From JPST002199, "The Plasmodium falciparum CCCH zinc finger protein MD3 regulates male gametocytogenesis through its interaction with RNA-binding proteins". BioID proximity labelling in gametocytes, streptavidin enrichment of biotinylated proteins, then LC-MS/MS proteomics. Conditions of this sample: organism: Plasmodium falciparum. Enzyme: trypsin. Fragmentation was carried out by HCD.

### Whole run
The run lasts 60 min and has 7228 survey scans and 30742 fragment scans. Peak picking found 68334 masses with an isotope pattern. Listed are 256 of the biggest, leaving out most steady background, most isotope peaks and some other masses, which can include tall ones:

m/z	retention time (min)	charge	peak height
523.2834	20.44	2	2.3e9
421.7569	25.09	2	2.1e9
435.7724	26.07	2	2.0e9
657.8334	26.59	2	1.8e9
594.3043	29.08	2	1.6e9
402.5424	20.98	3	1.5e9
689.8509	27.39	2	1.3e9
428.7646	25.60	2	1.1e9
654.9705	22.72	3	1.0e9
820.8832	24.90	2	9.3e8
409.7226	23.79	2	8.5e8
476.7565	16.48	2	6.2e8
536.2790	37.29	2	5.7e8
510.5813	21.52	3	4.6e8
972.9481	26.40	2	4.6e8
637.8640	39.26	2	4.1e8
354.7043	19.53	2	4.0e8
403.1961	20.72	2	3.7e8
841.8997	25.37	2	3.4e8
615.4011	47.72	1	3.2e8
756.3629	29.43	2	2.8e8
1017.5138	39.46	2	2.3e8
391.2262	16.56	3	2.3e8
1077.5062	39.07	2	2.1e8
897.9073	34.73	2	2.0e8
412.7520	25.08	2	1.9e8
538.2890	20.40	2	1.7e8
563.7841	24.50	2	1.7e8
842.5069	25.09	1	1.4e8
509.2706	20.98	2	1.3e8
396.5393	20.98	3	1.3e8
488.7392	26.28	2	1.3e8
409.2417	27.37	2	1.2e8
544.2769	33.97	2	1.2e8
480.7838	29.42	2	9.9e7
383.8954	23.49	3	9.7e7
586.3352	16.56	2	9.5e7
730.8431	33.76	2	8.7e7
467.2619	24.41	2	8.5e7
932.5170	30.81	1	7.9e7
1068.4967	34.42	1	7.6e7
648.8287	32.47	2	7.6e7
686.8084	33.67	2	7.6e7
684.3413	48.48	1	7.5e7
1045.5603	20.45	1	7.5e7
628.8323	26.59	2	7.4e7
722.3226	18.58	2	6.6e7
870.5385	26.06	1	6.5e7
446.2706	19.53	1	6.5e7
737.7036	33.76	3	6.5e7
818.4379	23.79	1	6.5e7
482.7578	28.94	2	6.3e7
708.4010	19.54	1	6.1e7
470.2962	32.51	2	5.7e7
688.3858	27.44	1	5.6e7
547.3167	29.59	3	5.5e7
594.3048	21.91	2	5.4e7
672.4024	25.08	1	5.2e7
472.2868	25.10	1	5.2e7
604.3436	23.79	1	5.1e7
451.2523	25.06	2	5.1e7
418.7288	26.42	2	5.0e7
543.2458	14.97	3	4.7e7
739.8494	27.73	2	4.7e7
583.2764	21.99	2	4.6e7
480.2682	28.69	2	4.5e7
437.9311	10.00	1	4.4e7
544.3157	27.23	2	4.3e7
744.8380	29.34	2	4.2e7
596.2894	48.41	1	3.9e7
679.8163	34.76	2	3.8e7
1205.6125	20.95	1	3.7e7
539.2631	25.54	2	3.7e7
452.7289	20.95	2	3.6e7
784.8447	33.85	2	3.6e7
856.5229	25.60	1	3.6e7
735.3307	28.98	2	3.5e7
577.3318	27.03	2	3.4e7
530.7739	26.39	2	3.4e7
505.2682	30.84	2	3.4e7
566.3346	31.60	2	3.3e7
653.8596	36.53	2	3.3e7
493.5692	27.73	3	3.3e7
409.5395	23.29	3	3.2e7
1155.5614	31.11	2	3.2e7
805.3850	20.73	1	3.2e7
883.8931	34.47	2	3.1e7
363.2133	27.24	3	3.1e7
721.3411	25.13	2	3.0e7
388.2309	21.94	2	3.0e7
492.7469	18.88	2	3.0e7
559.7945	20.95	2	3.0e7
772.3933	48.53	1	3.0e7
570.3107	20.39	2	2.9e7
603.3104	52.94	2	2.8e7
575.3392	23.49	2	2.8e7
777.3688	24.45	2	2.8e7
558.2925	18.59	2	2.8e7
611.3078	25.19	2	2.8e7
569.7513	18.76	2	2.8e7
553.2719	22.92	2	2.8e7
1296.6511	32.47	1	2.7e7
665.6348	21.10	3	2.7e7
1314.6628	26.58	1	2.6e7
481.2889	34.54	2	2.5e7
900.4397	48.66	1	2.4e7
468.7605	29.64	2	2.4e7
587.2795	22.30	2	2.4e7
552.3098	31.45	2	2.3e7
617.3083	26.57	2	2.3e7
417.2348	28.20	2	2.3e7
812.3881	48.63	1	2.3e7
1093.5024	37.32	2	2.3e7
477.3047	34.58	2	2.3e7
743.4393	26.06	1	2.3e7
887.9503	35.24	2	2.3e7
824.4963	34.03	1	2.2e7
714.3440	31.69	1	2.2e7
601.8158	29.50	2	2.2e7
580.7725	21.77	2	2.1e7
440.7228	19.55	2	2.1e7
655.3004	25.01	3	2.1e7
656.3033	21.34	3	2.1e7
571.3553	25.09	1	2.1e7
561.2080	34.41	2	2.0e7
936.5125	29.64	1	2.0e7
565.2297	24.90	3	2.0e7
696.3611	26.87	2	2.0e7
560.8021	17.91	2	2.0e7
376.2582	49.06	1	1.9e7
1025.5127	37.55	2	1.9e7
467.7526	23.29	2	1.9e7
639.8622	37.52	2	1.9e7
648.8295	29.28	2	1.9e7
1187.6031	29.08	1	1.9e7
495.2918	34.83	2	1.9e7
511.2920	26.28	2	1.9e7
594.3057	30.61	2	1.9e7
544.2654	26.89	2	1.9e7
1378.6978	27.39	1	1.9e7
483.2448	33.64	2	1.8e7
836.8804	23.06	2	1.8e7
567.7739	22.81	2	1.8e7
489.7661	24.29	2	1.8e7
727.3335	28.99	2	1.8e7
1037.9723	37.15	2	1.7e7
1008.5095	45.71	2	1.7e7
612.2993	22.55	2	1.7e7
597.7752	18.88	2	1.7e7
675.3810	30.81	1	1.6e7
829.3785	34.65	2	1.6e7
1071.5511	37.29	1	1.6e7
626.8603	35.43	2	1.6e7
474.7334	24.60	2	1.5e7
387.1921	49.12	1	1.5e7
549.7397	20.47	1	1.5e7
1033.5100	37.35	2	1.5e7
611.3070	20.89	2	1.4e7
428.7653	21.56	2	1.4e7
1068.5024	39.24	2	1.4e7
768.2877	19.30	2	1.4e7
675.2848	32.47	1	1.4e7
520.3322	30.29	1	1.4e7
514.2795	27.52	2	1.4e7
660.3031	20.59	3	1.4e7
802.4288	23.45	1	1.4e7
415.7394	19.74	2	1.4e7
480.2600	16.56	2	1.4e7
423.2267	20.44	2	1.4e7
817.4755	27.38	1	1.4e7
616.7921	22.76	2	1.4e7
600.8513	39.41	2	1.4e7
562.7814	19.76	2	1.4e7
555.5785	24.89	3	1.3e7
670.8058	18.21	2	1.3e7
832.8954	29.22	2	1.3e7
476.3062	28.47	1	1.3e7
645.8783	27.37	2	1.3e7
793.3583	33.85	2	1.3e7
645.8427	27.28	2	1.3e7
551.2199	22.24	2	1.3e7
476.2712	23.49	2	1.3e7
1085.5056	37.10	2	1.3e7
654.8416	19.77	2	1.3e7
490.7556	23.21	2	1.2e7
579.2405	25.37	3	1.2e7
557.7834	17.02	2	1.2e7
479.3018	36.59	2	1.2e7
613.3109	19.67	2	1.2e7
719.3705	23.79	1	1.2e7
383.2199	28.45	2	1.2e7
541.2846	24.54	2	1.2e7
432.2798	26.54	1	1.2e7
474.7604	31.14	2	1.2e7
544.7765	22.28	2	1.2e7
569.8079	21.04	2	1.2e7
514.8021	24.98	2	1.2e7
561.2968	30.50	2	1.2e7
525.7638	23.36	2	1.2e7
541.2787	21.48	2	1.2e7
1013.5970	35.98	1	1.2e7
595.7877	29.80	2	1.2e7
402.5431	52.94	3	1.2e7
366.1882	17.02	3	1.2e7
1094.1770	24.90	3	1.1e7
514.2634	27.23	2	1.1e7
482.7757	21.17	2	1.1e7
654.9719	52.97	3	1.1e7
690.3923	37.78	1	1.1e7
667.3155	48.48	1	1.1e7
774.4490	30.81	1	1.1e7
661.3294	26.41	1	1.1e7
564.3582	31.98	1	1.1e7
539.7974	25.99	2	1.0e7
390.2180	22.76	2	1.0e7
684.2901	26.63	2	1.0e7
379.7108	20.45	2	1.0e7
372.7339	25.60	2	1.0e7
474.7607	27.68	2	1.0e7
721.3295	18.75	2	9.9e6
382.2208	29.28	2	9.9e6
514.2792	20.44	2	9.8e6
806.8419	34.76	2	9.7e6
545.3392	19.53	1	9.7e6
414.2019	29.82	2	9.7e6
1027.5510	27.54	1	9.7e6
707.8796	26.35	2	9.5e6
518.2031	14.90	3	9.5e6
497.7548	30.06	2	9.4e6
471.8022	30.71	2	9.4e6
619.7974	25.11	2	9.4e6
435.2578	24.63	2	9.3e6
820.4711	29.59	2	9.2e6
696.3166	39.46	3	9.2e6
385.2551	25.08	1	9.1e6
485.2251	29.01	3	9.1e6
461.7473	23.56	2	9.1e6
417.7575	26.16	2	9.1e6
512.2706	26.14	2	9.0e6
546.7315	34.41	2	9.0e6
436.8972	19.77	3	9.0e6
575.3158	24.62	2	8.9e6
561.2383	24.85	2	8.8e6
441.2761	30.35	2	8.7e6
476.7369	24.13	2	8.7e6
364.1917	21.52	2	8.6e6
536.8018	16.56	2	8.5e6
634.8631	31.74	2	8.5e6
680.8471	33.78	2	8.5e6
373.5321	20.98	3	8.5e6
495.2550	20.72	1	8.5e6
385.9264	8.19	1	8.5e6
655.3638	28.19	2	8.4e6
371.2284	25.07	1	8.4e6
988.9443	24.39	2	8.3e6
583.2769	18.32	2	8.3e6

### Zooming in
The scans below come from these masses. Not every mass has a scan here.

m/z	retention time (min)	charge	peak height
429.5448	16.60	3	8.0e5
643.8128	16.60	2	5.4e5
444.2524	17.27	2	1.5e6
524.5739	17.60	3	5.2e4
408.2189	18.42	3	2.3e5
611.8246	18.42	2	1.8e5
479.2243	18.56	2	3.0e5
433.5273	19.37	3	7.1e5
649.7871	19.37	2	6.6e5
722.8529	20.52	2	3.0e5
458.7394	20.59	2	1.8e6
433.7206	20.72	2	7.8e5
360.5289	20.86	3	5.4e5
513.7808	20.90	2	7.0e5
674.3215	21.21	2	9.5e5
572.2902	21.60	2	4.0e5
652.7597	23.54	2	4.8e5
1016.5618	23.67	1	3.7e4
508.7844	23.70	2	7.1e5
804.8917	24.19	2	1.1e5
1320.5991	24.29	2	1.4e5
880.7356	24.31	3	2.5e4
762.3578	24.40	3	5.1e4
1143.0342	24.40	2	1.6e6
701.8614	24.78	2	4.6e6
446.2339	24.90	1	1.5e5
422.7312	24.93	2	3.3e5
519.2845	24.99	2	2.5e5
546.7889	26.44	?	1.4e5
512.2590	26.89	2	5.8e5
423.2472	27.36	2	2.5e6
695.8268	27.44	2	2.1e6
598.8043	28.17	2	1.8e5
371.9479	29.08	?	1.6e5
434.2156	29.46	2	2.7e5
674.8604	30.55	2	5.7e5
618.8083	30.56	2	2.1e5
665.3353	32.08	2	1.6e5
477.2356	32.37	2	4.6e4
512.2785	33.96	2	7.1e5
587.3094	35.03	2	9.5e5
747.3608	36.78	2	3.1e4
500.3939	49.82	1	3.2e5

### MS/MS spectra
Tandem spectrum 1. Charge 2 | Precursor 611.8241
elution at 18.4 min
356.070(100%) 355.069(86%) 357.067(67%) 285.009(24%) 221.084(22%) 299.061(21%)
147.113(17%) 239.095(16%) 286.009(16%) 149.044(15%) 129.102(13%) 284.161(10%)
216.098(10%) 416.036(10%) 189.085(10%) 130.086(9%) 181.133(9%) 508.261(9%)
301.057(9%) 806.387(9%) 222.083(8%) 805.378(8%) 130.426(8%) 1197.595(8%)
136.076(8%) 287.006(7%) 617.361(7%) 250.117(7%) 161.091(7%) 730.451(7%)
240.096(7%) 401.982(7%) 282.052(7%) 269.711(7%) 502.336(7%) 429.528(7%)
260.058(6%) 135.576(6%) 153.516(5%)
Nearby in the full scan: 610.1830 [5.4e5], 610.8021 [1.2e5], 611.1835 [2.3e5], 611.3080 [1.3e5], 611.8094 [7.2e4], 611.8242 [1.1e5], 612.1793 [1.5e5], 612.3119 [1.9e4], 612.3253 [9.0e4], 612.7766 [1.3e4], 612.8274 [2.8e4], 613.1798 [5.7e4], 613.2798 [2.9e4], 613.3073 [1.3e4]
Match: TNNYIDKNIK [fairly confident]
Fragment matches:
ion	m/z
y(1)-H2O	129.102
y(1)-NH3	130.086
Y immonium	136.076
y(1)	147.113
b(2)	216.098
y(4)	502.336
y(5)	617.361
y(6)	730.451

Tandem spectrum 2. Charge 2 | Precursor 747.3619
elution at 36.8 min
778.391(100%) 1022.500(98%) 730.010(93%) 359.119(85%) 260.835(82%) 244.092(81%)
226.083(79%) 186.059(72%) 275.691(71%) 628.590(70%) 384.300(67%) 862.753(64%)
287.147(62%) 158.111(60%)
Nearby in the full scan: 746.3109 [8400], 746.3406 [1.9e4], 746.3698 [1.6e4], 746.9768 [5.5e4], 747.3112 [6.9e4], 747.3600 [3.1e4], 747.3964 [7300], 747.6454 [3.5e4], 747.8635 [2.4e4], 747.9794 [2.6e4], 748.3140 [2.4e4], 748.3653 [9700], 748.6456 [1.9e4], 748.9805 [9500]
Match: NEDIPFPEIYEK [fairly confident]
Fragment matches:
ion	m/z
b(2)-H2O	226.083
b(2)	244.092
b(3)	359.119
y(6)	778.391
y(8)	1022.500

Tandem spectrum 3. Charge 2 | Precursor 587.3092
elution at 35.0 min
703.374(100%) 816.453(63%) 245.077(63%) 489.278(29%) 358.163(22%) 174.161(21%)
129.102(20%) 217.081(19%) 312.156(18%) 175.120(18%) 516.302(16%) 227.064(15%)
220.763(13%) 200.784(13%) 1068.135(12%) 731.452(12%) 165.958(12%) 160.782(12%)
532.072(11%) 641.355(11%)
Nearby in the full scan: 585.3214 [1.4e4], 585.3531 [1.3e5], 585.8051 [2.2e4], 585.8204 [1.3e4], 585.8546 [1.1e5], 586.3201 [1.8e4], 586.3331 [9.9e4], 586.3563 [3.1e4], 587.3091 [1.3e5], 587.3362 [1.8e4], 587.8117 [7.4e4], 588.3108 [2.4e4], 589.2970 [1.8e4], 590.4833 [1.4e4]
Match: EDIIDVINSR [confident]
Fragment matches:
ion	m/z
y(1)	175.120
a(2)	217.081
b(2)-H2O	227.064
b(2)	245.077
b(3)	358.163
y(4)	489.278
y(6)	703.374
y(7)	816.453

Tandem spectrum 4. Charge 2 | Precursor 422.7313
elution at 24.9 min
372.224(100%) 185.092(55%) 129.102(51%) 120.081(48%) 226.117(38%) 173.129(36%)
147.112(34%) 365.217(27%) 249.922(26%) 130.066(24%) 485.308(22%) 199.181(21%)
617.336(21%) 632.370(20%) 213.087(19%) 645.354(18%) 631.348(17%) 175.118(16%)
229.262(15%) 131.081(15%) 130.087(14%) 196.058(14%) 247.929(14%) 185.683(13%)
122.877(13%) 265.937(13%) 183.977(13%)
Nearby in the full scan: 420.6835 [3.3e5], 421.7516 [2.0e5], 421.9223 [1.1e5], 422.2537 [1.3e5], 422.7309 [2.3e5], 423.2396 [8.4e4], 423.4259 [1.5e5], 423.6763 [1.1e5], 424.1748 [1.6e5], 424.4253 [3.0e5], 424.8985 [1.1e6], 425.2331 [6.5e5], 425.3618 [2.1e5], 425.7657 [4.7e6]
Match: DPFLPQK [confident]
Fragment matches:
ion	m/z
F immonium	120.081
y(1)-H2O	129.102
y(1)-NH3	130.087
y(1)	147.112
a(2)	185.092
b(2)	213.087
PQ internal	226.117
y(6)++	365.217
y(3)	372.224
y(4)	485.308
y(5)	632.370

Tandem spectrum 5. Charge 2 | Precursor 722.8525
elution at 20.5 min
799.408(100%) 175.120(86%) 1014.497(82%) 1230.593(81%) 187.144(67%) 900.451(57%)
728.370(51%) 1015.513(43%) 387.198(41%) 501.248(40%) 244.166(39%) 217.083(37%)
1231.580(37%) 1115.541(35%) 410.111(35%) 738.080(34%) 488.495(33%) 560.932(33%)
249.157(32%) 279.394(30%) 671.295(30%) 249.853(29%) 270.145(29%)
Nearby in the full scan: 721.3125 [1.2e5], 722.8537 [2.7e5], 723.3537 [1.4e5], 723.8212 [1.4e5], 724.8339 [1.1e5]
Match: LTDTNTANLNPDR [confident]
Fragment matches:
ion	m/z
y(1)	175.120
a(2)	187.144
TD internal	217.083
y(3)	387.198
y(4)	501.248
y(6)	728.370
y(7)	799.408
y(8)	900.451
y(9)	1014.497
y(10)	1115.541
y(11)	1230.593

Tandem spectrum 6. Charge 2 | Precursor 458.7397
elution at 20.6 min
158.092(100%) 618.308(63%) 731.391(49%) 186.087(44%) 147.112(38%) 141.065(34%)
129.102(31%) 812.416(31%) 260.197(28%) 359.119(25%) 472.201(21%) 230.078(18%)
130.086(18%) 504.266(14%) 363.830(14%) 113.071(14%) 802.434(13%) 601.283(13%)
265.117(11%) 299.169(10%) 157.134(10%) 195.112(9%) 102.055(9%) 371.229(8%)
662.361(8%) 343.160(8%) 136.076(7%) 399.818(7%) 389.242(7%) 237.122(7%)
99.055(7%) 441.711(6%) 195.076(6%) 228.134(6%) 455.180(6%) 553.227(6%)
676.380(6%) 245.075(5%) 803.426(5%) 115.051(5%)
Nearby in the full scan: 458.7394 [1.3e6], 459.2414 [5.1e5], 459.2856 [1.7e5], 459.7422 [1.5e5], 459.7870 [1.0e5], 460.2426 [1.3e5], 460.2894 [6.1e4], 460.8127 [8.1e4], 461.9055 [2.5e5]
Match: NALNDEIK [confident]
Fragment matches:
ion	m/z
E immonium	102.055
y(1)-H2O	129.102
y(1)-NH3	130.086
y(1)	147.112
a(2)	158.092
b(2)	186.087
LN internal	228.134
ND internal	230.078
DE internal	245.075
y(2)	260.197
b(3)	299.169
LND internal	343.160
NDE internal	359.119
y(3)-H2O	371.229
y(3)	389.242
LNDE internal	472.201
y(4)	504.266
y(5)-NH3	601.283
y(5)	618.308
y(6)	731.391
y(7)	802.434

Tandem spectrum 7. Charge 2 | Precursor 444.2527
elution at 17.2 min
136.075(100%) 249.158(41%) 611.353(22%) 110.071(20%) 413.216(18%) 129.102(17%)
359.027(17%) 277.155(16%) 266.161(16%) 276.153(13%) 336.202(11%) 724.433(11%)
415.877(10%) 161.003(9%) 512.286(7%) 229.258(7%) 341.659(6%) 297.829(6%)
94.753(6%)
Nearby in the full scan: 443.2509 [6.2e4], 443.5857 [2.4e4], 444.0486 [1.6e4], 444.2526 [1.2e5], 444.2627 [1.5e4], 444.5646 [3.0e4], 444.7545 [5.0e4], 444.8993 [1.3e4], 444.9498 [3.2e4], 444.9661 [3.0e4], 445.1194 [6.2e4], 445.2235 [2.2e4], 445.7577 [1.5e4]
Match: YLVVHKE [confident]
Fragment matches:
ion	m/z
H immonium	110.071
Y immonium	136.075
a(2)	249.158
HK internal	266.161
y(2)	276.153
b(2)	277.155
VVH internal	336.202
y(3)	413.216
y(4)	512.286
y(5)	611.353
y(6)	724.433

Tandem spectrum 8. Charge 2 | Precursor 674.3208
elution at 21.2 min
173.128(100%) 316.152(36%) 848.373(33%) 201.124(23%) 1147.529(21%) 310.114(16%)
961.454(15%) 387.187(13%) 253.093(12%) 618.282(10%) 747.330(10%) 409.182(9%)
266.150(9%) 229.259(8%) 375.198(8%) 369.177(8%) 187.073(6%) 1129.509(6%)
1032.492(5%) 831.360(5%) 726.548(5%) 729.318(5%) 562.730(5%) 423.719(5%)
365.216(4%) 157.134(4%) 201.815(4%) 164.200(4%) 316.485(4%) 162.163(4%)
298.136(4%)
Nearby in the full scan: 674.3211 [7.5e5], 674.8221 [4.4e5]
Match: SIDALTENENNK [confident]
Fragment matches:
ion	m/z
a(2)	173.128
DA internal	187.073
b(2)	201.124
b(3)-H2O	298.136
b(3)	316.152
b(4)-H2O	369.177
y(3)	375.198
b(4)	387.187
y(5)	618.282
y(6)-H2O	729.318
y(6)	747.330
y(7)	848.373
y(8)	961.454
y(9)	1032.492
y(10)-H2O	1129.509
y(10)	1147.529

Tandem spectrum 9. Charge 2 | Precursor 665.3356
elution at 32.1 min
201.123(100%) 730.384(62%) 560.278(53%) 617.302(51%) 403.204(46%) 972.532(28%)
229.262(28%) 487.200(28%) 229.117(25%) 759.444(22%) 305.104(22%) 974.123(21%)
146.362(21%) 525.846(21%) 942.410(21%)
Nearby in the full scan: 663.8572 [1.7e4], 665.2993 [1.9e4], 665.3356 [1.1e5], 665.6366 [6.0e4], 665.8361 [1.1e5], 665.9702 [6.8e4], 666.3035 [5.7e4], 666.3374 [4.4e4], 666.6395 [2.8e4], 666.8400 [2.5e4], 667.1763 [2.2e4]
Match: DIEEIIVDNNR [confident]
Fragment matches:
ion	m/z
a(2)	201.123
b(2)	229.117
y(3)	403.204
b(4)	487.200
y(5)	617.302
y(6)	730.384

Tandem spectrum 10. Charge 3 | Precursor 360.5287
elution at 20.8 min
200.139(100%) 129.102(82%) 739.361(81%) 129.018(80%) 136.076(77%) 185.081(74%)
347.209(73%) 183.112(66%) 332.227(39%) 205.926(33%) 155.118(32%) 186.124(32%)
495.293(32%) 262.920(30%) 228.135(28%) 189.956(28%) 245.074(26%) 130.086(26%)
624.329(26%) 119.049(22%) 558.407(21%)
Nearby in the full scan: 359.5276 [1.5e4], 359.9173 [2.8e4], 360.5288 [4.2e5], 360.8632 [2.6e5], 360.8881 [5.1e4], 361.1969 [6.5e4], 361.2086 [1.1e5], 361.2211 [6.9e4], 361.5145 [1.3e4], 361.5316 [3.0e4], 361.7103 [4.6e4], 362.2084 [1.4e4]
Match: INLDEYGKK [confident]
Fragment matches:
ion	m/z
y(1)-H2O	129.102
y(1)-NH3	130.086
Y immonium	136.076
GK internal	186.124
a(2)	200.139
b(2)	228.135
y(3)	332.227
y(4)	495.293
y(5)	624.329
y(6)	739.361

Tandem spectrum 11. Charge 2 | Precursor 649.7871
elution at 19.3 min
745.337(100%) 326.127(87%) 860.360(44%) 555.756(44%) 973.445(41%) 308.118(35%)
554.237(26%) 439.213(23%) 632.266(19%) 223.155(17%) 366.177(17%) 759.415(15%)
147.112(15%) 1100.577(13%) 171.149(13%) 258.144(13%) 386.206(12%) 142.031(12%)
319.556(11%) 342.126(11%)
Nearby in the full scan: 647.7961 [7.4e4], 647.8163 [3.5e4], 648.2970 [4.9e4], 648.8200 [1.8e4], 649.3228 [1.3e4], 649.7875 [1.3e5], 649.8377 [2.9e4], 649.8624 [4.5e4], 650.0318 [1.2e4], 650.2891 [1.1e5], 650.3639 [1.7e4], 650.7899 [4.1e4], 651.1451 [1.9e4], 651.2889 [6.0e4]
Match: GMHLDPEDQEK [confident]
Fragment matches:
ion	m/z
y(1)	147.112
y(2)-H2O	258.144
b(3)-H2O	308.118
b(3)	326.127
DPE internal	342.126
HLD internal	366.177
y(3)-H2O	386.206
b(4)	439.213
b(5)	554.237
y(9)++	555.756
y(6)	745.337
y(7)	860.360
y(8)	973.445

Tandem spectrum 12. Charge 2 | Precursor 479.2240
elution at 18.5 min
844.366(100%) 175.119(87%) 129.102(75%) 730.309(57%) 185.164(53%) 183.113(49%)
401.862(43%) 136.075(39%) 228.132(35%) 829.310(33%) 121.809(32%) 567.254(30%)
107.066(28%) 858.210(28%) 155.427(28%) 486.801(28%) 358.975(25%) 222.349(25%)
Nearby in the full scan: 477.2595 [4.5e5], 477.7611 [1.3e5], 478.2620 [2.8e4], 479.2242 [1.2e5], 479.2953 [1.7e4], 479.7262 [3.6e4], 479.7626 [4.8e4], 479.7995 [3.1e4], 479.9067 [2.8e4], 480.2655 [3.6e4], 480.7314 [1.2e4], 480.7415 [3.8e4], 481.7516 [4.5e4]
Match: INYNYDR [confident]
Fragment matches:
ion	m/z
Y immonium	136.075
y(1)	175.119
b(2)	228.132
y(4)	567.254
y(5)	730.309
y(6)	844.366

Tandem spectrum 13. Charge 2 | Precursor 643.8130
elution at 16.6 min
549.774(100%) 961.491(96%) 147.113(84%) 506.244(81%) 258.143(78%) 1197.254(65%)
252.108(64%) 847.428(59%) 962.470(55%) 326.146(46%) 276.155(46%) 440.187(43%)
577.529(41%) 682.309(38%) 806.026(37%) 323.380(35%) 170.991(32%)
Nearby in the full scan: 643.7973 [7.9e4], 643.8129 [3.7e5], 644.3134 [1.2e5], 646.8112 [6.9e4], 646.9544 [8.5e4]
Match: STHNLEVTEEK [confident]
Fragment matches:
ion	m/z
y(1)	147.113
HN internal	252.108
y(2)-H2O	258.143
y(2)	276.155
b(3)	326.146
b(4)	440.187
y(4)	506.244
y(9)++	549.774
b(6)	682.309
y(8)	961.491

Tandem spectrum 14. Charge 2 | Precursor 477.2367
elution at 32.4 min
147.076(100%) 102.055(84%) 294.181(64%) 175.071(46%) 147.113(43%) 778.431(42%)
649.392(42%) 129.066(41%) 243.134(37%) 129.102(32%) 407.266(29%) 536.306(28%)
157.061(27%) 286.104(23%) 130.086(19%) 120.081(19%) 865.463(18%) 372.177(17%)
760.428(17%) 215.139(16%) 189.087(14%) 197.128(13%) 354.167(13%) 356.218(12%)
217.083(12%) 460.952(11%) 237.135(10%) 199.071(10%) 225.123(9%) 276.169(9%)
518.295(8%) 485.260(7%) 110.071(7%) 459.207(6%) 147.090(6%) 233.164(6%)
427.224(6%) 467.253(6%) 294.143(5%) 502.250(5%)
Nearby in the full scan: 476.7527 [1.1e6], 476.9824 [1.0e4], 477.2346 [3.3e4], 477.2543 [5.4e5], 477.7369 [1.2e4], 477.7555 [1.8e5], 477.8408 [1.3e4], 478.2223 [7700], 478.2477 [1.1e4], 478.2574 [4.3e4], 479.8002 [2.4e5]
Match: unidentified
Some peaks fit a peptide that may have been co-isolated: SSELELFK, 2+, precursor 476.75. Ions: y(1) 147.113, b(2) 175.071, y(2) 294.181, y(3) 407.266, y(4) 536.306, y(5) 649.392, y(6) 778.431, y(7) 865.463

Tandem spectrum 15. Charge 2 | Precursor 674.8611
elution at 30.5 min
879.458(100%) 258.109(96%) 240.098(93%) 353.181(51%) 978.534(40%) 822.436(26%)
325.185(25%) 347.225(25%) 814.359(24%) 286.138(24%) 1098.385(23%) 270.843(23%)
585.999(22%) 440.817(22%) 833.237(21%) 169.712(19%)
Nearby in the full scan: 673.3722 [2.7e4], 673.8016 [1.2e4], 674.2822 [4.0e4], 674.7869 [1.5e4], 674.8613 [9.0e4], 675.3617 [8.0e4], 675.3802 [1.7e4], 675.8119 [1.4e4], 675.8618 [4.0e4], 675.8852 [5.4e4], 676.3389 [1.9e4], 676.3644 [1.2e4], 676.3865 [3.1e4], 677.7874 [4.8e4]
Match: EQLVGGSSMLISK [fairly confident]
Fragment matches:
ion	m/z
b(2)-H2O	240.098
b(2)	258.109
y(3)	347.225
b(3)-H2O	353.181
y(8)	822.436
y(9)	879.458
y(10)	978.534

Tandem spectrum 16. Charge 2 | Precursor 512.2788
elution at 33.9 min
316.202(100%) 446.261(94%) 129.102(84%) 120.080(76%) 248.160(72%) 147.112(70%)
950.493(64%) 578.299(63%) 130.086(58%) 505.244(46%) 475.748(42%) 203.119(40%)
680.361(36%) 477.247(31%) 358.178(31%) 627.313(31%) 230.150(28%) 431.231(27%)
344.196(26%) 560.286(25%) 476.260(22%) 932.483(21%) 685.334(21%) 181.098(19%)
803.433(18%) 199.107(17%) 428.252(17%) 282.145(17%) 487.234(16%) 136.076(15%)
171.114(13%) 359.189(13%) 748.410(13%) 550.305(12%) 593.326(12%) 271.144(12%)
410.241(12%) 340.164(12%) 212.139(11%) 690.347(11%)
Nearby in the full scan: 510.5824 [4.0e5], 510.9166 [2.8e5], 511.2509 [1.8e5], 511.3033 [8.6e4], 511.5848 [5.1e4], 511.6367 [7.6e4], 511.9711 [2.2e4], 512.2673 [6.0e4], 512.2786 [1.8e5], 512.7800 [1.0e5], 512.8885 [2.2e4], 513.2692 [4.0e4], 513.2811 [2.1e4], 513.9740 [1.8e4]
Match: MLVSFVAEK [confident]
Fragment matches:
ion	m/z
F immonium	120.080
y(1)-H2O	129.102
y(1)-NH3	130.086
y(1)	147.112
VA internal	171.114
a(3)	316.202
b(3)	344.196
y(4)-H2O	428.252
b(4)	431.231
y(4)	446.261
a(5)	550.305
b(5)-H2O	560.286
b(5)	578.299
y(5)	593.326
y(6)	680.361
b(7)	748.410

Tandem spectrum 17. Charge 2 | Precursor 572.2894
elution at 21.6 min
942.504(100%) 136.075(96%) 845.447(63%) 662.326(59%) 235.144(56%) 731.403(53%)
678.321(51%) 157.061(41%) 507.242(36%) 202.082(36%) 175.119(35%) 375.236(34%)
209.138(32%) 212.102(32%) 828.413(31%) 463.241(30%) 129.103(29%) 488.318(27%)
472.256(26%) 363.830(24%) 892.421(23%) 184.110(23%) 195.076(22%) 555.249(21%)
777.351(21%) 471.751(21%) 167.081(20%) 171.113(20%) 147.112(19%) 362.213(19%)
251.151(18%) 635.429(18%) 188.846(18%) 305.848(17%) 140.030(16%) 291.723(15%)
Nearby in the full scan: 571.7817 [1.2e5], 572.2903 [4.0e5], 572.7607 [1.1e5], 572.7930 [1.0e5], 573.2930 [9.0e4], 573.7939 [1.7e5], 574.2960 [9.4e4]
Match: SNPNNEISLR [confident]
Fragment matches:
ion	m/z
y(1)	175.119
b(2)	202.082
y(3)	375.236
y(8)-NH3++	463.241
y(8)++	471.751
y(4)	488.318
y(6)	731.403
y(7)-NH3	828.413
y(7)	845.447
y(8)	942.504

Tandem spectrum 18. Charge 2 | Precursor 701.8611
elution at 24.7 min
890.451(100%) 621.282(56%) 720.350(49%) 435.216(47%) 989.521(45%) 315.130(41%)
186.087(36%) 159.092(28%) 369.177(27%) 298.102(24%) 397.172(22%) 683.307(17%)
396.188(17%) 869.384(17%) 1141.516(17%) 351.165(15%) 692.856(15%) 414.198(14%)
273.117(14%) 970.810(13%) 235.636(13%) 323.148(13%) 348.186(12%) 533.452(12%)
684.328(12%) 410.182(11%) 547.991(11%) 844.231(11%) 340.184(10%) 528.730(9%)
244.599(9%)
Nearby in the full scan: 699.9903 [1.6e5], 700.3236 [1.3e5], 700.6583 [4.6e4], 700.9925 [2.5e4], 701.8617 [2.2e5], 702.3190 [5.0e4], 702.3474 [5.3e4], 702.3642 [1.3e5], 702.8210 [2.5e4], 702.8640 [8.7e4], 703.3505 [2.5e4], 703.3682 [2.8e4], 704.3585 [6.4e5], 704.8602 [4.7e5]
Match: AQDVVEDKDQKK [leaning]; else QADVVEDKDQKK [doubtful]
Fragment matches (first sequence):
ion	m/z
b(3)-NH3	298.102
b(3)	315.130
b(4)-H2O	396.188
b(4)-NH3	397.172
b(4)	414.198
parent-H2O++	692.856
y(7)	890.451
y(8)	989.521

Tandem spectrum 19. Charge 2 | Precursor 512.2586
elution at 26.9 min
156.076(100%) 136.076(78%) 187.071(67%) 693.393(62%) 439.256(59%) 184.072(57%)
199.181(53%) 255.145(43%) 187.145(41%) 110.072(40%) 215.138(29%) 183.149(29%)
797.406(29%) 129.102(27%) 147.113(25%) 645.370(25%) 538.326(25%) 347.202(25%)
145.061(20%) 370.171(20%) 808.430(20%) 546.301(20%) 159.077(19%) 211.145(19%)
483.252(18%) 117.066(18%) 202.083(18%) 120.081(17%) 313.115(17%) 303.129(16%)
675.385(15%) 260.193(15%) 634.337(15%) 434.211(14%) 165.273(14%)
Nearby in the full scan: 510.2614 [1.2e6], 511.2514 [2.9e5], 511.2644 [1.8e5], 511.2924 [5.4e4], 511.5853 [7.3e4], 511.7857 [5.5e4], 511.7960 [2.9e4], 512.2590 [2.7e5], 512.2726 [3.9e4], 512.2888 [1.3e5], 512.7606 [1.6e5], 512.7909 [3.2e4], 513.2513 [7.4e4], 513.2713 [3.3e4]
Match: GSGEPLIDVH [confident]
Fragment matches:
ion	m/z
H immonium	110.072
a(2)	117.066
b(2)	145.061
y(1)	156.076
GE-CO internal	159.077
PL-CO internal	183.149
b(3)-H2O	184.072
GE internal	187.071
b(3)	202.083
PL internal	211.145
y(2)	255.145
b(4)-H2O	313.115
y(6)++	347.202
y(3)	370.171
PLID internal	439.256
y(4)	483.252
PLIDV internal	538.326
y(6)-H2O	675.385
y(6)	693.393

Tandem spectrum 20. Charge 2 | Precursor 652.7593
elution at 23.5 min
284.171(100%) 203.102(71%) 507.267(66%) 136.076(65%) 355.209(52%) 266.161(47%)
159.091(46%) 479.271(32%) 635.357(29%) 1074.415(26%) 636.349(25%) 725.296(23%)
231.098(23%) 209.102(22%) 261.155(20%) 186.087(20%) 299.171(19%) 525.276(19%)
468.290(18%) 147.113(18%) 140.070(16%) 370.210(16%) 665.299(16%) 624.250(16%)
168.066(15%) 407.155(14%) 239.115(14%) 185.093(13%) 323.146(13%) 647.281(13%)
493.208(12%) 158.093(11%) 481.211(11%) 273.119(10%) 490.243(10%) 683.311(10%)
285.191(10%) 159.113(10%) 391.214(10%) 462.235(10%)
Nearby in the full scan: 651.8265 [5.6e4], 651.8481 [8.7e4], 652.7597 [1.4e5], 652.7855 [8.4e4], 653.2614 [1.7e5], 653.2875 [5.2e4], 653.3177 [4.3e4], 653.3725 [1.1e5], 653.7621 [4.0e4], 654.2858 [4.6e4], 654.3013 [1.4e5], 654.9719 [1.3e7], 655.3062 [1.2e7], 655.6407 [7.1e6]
Match: TEDSFTMCENK [confident]
Fragment matches:
ion	m/z
y(1)	147.113
a(2)	203.102
b(2)	231.098
y(2)	261.155
y(4)	493.208
y(5)	624.250
y(6)	725.296
y(9)	1074.415

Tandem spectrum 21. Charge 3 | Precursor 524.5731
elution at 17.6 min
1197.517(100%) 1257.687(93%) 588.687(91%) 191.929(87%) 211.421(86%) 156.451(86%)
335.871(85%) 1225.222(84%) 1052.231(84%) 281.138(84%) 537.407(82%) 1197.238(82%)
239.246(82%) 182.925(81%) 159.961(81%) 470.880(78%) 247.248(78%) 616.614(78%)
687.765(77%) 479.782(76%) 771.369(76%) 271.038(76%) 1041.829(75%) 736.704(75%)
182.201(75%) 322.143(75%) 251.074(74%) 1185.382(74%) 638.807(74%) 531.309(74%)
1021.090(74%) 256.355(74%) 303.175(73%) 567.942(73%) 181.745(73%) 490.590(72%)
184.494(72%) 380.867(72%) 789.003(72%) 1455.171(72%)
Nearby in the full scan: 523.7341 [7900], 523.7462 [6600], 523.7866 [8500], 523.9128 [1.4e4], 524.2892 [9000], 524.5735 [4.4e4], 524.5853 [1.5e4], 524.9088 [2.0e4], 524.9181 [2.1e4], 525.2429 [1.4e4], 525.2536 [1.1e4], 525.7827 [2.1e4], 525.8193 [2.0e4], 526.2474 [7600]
Match: unidentified

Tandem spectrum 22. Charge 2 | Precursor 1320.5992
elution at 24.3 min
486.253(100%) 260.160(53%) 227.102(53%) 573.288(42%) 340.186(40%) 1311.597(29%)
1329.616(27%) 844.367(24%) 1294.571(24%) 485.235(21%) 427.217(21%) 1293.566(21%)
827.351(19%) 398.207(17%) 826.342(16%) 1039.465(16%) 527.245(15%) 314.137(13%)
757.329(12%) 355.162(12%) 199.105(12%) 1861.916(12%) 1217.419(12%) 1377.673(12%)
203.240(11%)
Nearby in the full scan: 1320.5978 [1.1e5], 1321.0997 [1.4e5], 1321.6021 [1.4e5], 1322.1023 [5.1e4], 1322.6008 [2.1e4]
Match: SPTAQPEQAENSAPTAEQTESPELQ [fairly confident]
Fragment matches:
ion	m/z
PE internal	227.102
y(2)	260.160
ESP internal	314.137
PEL internal	340.186
QPE internal	355.162
SPEL internal	427.217
b(5)	485.235
y(4)	486.253
PTAEQ internal	527.245
y(5)	573.288
b(10)	1039.465
b(13)-H2O	1293.566
b(13)-H2O iso1	1294.571
y(12)	1329.616

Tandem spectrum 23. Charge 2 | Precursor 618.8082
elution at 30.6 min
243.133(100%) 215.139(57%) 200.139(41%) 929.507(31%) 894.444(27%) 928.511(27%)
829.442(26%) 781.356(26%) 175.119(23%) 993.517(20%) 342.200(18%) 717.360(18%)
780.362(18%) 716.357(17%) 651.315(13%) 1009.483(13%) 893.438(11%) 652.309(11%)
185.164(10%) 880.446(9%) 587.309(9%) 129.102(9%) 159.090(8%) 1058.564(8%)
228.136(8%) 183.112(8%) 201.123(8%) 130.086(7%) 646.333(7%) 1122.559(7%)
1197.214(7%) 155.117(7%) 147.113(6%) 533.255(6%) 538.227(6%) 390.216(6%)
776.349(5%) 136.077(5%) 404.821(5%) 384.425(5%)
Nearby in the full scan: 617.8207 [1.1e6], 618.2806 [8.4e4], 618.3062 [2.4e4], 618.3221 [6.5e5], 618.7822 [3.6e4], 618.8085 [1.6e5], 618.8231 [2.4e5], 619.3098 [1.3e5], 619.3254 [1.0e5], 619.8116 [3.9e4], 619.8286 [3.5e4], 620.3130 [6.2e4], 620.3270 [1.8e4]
Match: NIESFIQEEK [confident]
Fragment matches:
ion	m/z
y(1)-H2O	129.102
y(1)-NH3	130.086
y(1)	147.113
a(2)	200.139
b(2)	228.136
y(4)	533.255
y(5)	646.333
y(7)	880.446
y(8)	1009.483
y(9)	1122.559
Apparently also in the isolation window: IEVIEIM[+15.9949]TDR, 2+, precursor 617.82. Ions: y(1) 175.119, b(2) 243.133, b(3) 342.200, y(4) 538.227, y(5) 651.315, y(7) 893.438

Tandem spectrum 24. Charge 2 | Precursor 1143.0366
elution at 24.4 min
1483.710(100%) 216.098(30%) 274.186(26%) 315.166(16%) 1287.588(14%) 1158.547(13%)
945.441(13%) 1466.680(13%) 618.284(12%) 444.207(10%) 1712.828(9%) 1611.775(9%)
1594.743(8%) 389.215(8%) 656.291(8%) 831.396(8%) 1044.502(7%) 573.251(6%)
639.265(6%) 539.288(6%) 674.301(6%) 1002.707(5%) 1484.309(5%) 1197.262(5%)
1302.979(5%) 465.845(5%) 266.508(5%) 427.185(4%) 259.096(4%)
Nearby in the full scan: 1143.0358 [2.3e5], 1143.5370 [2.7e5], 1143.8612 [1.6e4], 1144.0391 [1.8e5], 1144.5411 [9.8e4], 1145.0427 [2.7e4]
Match: TNVEETQPVENVNNVNDDVR [confident]
Fragment matches:
ion	m/z
b(2)	216.098
y(2)	274.186
b(3)	315.166
y(3)	389.215
b(4)-NH3	427.185
b(4)	444.207
b(5)	573.251
y(5)	618.284
b(6)-H2O	656.291
b(6)	674.301
y(7)	831.396
y(8)	945.441
y(9)	1044.502
y(10)	1158.547
y(11)	1287.588
y(13)-NH3	1466.680
y(13)	1483.710
y(14)-NH3	1594.743
y(14)	1611.775
y(15)	1712.828

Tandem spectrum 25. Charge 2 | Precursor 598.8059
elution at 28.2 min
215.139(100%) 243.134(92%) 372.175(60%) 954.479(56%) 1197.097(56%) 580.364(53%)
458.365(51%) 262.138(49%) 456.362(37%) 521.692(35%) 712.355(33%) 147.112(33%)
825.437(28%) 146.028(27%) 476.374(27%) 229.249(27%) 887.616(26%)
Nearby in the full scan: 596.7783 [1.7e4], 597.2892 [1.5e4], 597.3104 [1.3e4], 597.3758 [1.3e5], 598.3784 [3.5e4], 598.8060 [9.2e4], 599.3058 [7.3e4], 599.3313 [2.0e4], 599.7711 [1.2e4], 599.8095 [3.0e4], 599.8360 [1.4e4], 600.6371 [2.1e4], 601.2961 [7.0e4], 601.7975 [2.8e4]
Match: LEELISSYDK [confident]
Fragment matches:
ion	m/z
y(1)	147.112
a(2)	215.139
b(2)	243.134
y(2)	262.138
b(3)	372.175
y(6)	712.355
y(7)	825.437
y(8)	954.479

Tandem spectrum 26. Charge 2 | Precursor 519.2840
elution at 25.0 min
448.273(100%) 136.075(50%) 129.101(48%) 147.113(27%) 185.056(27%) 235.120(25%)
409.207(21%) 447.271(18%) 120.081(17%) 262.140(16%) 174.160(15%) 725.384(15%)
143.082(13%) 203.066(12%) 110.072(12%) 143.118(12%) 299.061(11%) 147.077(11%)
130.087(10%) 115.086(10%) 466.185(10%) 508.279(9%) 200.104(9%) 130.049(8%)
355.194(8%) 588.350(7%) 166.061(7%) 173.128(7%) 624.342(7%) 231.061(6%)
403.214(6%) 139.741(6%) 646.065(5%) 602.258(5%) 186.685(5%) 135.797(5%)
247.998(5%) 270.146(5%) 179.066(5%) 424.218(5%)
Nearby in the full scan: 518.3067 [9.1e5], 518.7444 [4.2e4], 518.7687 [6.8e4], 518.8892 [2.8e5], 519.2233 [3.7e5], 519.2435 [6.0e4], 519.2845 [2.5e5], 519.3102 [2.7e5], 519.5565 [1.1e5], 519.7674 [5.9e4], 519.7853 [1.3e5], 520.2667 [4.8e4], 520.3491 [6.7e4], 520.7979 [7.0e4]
Match: AAGITSLNYK [fairly confident]
Fragment matches:
ion	m/z
a(2)	115.086
y(1)-H2O	129.101
y(1)-NH3	130.087
Y immonium	136.075
b(2)	143.082
y(1)	147.113
b(3)	200.104
y(3)	424.218
y(5)	624.342
y(6)	725.384

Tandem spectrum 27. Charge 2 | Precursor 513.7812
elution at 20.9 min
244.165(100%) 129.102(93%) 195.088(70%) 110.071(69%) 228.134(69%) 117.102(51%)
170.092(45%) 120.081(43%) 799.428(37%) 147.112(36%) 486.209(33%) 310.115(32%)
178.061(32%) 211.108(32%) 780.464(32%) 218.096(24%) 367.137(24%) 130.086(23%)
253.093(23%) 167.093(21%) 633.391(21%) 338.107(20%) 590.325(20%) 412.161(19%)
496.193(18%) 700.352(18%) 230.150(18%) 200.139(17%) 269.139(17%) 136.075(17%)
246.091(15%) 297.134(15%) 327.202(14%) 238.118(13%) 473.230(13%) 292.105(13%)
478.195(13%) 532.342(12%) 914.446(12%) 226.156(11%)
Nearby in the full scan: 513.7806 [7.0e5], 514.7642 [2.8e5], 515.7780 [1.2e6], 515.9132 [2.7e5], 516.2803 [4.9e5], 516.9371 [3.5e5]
Match: VQVNINDPK [confident]
Fragment matches:
ion	m/z
y(1)-H2O	129.102
y(1)-NH3	130.086
y(1)	147.112
a(2)	200.139
b(2)-NH3	211.108
y(2)-H2O	226.156
b(2)	228.134
y(2)	244.165
b(3)	327.202
y(4)	473.230
y(7)	799.428

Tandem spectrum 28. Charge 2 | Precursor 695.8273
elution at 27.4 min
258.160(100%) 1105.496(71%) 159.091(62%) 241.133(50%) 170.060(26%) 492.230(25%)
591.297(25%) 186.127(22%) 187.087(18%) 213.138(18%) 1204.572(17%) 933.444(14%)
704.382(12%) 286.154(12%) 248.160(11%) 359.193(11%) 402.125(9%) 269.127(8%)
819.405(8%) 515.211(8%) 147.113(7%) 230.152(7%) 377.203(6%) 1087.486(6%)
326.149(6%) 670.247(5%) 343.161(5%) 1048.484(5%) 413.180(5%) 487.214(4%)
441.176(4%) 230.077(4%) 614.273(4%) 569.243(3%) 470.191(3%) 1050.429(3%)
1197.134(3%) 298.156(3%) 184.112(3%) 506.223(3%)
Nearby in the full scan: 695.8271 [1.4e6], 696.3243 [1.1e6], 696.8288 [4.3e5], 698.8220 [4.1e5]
Match: WVGDNDIVDETK [confident]
Fragment matches:
ion	m/z
y(1)	147.113
W immonium	159.091
DN internal	230.077
y(2)-H2O	230.152
y(2)	248.160
a(2)	258.160
b(2)	286.154
NDI internal	343.161
y(3)-H2O	359.193
y(3)	377.203
GDND internal	402.125
y(4)	492.230
y(5)	591.297
b(6)-NH3	670.247
y(6)	704.382
y(7)	819.405
y(8)	933.444
y(9)	1048.484
y(10)-H2O	1087.486
y(10)	1105.496
y(11)	1204.572

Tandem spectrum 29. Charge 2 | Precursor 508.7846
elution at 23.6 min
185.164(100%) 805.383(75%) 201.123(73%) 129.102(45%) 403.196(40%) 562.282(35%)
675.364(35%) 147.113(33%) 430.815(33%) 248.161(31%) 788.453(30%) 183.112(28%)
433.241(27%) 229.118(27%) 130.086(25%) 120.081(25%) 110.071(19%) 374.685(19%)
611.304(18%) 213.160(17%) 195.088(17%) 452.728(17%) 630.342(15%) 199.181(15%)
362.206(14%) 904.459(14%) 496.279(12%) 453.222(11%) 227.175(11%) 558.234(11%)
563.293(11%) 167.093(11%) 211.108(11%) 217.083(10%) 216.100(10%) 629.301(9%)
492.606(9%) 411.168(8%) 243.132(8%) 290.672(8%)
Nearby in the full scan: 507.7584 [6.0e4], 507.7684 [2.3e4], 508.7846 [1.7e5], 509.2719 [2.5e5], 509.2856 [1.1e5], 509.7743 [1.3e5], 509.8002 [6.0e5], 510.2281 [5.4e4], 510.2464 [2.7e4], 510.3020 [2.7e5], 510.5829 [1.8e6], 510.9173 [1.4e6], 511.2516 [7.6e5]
Match: EVLLEANTK [confident]
Fragment matches:
ion	m/z
y(1)-H2O	129.102
y(1)-NH3	130.086
y(1)	147.113
a(2)	201.123
b(2)-H2O	211.108
b(2)	229.118
y(2)	248.161
y(3)	362.206
y(4)	433.241
y(5)	562.282
y(6)	675.364
y(7)	788.453

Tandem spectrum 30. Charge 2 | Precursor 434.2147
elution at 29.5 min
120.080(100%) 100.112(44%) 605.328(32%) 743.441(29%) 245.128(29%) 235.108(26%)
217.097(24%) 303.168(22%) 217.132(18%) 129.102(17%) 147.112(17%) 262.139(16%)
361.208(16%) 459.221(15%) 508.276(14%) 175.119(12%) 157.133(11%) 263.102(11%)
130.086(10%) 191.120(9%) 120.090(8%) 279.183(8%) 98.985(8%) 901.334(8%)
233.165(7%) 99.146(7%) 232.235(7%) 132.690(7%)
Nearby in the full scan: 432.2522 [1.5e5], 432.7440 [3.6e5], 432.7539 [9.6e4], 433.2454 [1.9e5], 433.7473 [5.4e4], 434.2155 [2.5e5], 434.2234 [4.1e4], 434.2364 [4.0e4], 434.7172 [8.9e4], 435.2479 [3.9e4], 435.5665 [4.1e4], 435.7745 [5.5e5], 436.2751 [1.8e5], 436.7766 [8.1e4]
Match: FDPFVDK [confident]
Fragment matches:
ion	m/z
F immonium	120.080
y(1)-H2O	129.102
y(1)-NH3	130.086
y(1)	147.112
PF-CO internal	217.132
a(2)	235.108
PF internal	245.128
y(2)	262.139
b(2)	263.102
y(5)++	303.168
y(3)	361.208
DPFV internal	459.221
y(4)	508.276
y(5)	605.328

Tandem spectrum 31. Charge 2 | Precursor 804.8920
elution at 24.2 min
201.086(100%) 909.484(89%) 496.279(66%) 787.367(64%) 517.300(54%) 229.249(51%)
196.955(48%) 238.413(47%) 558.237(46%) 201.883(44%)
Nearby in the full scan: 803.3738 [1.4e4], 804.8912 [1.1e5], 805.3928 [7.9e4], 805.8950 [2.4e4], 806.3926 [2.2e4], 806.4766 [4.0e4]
Match: AEEELQYQTEQIK [fairly confident]
Fragment matches:
ion	m/z
b(2)	201.086
y(4)	517.300
y(7)	909.484

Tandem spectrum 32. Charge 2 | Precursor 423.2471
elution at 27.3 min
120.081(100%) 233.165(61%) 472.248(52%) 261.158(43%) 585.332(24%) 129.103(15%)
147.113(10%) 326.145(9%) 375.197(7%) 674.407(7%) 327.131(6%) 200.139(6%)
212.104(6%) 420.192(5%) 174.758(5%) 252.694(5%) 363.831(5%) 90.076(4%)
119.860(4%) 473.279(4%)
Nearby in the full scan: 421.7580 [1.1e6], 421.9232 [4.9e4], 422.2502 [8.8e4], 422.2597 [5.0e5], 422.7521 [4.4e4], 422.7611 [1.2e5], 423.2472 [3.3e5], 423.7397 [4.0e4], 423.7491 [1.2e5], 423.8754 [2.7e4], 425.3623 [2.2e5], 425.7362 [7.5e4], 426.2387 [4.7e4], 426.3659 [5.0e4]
Match: FLLPNNK [confident]
Fragment matches:
ion	m/z
F immonium	120.081
y(1)-H2O	129.103
y(1)	147.113
a(2)	233.165
b(2)	261.158
PNN internal	326.145
y(3)	375.197
y(4)	472.248
b(5)	585.332

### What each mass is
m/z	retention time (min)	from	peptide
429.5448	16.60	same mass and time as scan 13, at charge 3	STHNLEVTEEK
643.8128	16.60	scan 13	STHNLEVTEEK
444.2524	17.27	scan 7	YLVVHKE
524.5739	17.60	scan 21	unassigned
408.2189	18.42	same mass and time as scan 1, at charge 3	TNNYIDKNIK
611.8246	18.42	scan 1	TNNYIDKNIK
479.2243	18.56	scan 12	INYNYDR
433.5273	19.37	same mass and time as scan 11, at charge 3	GMHLDPEDQEK
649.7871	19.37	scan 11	GMHLDPEDQEK
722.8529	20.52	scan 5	LTDTNTANLNPDR
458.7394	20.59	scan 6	NALNDEIK
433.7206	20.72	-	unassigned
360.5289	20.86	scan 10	INLDEYGKK
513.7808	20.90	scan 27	VQVNINDPK
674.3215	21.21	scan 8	SIDALTENENNK
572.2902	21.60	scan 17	SNPNNEISLR
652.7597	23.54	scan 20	TEDSFTMCENK
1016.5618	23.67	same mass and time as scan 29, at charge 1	EVLLEANTK
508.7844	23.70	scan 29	EVLLEANTK
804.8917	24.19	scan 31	AEEELQYQTEQIK
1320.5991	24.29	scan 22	SPTAQPEQAENSAPTAEQTESPELQ
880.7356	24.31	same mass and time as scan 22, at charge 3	SPTAQPEQAENSAPTAEQTESPELQ
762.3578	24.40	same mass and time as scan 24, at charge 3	TNVEETQPVENVNNVNDDVR
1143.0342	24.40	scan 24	TNVEETQPVENVNNVNDDVR
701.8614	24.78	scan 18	AQDVVEDKDQKK (uncertain)
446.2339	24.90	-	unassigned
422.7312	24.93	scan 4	DPFLPQK
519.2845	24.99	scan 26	AAGITSLNYK
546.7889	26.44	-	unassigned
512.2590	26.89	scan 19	GSGEPLIDVH
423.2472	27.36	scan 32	FLLPNNK
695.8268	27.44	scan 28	WVGDNDIVDETK
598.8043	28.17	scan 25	LEELISSYDK
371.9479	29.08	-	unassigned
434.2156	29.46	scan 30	FDPFVDK
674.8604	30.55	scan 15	EQLVGGSSMLISK
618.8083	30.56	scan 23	NIESFIQEEK
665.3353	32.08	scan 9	DIEEIIVDNNR
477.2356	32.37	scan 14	unassigned
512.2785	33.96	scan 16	MLVSFVAEK
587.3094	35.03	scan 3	EDIIDVINSR
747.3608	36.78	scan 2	NEDIPFPEIYEK
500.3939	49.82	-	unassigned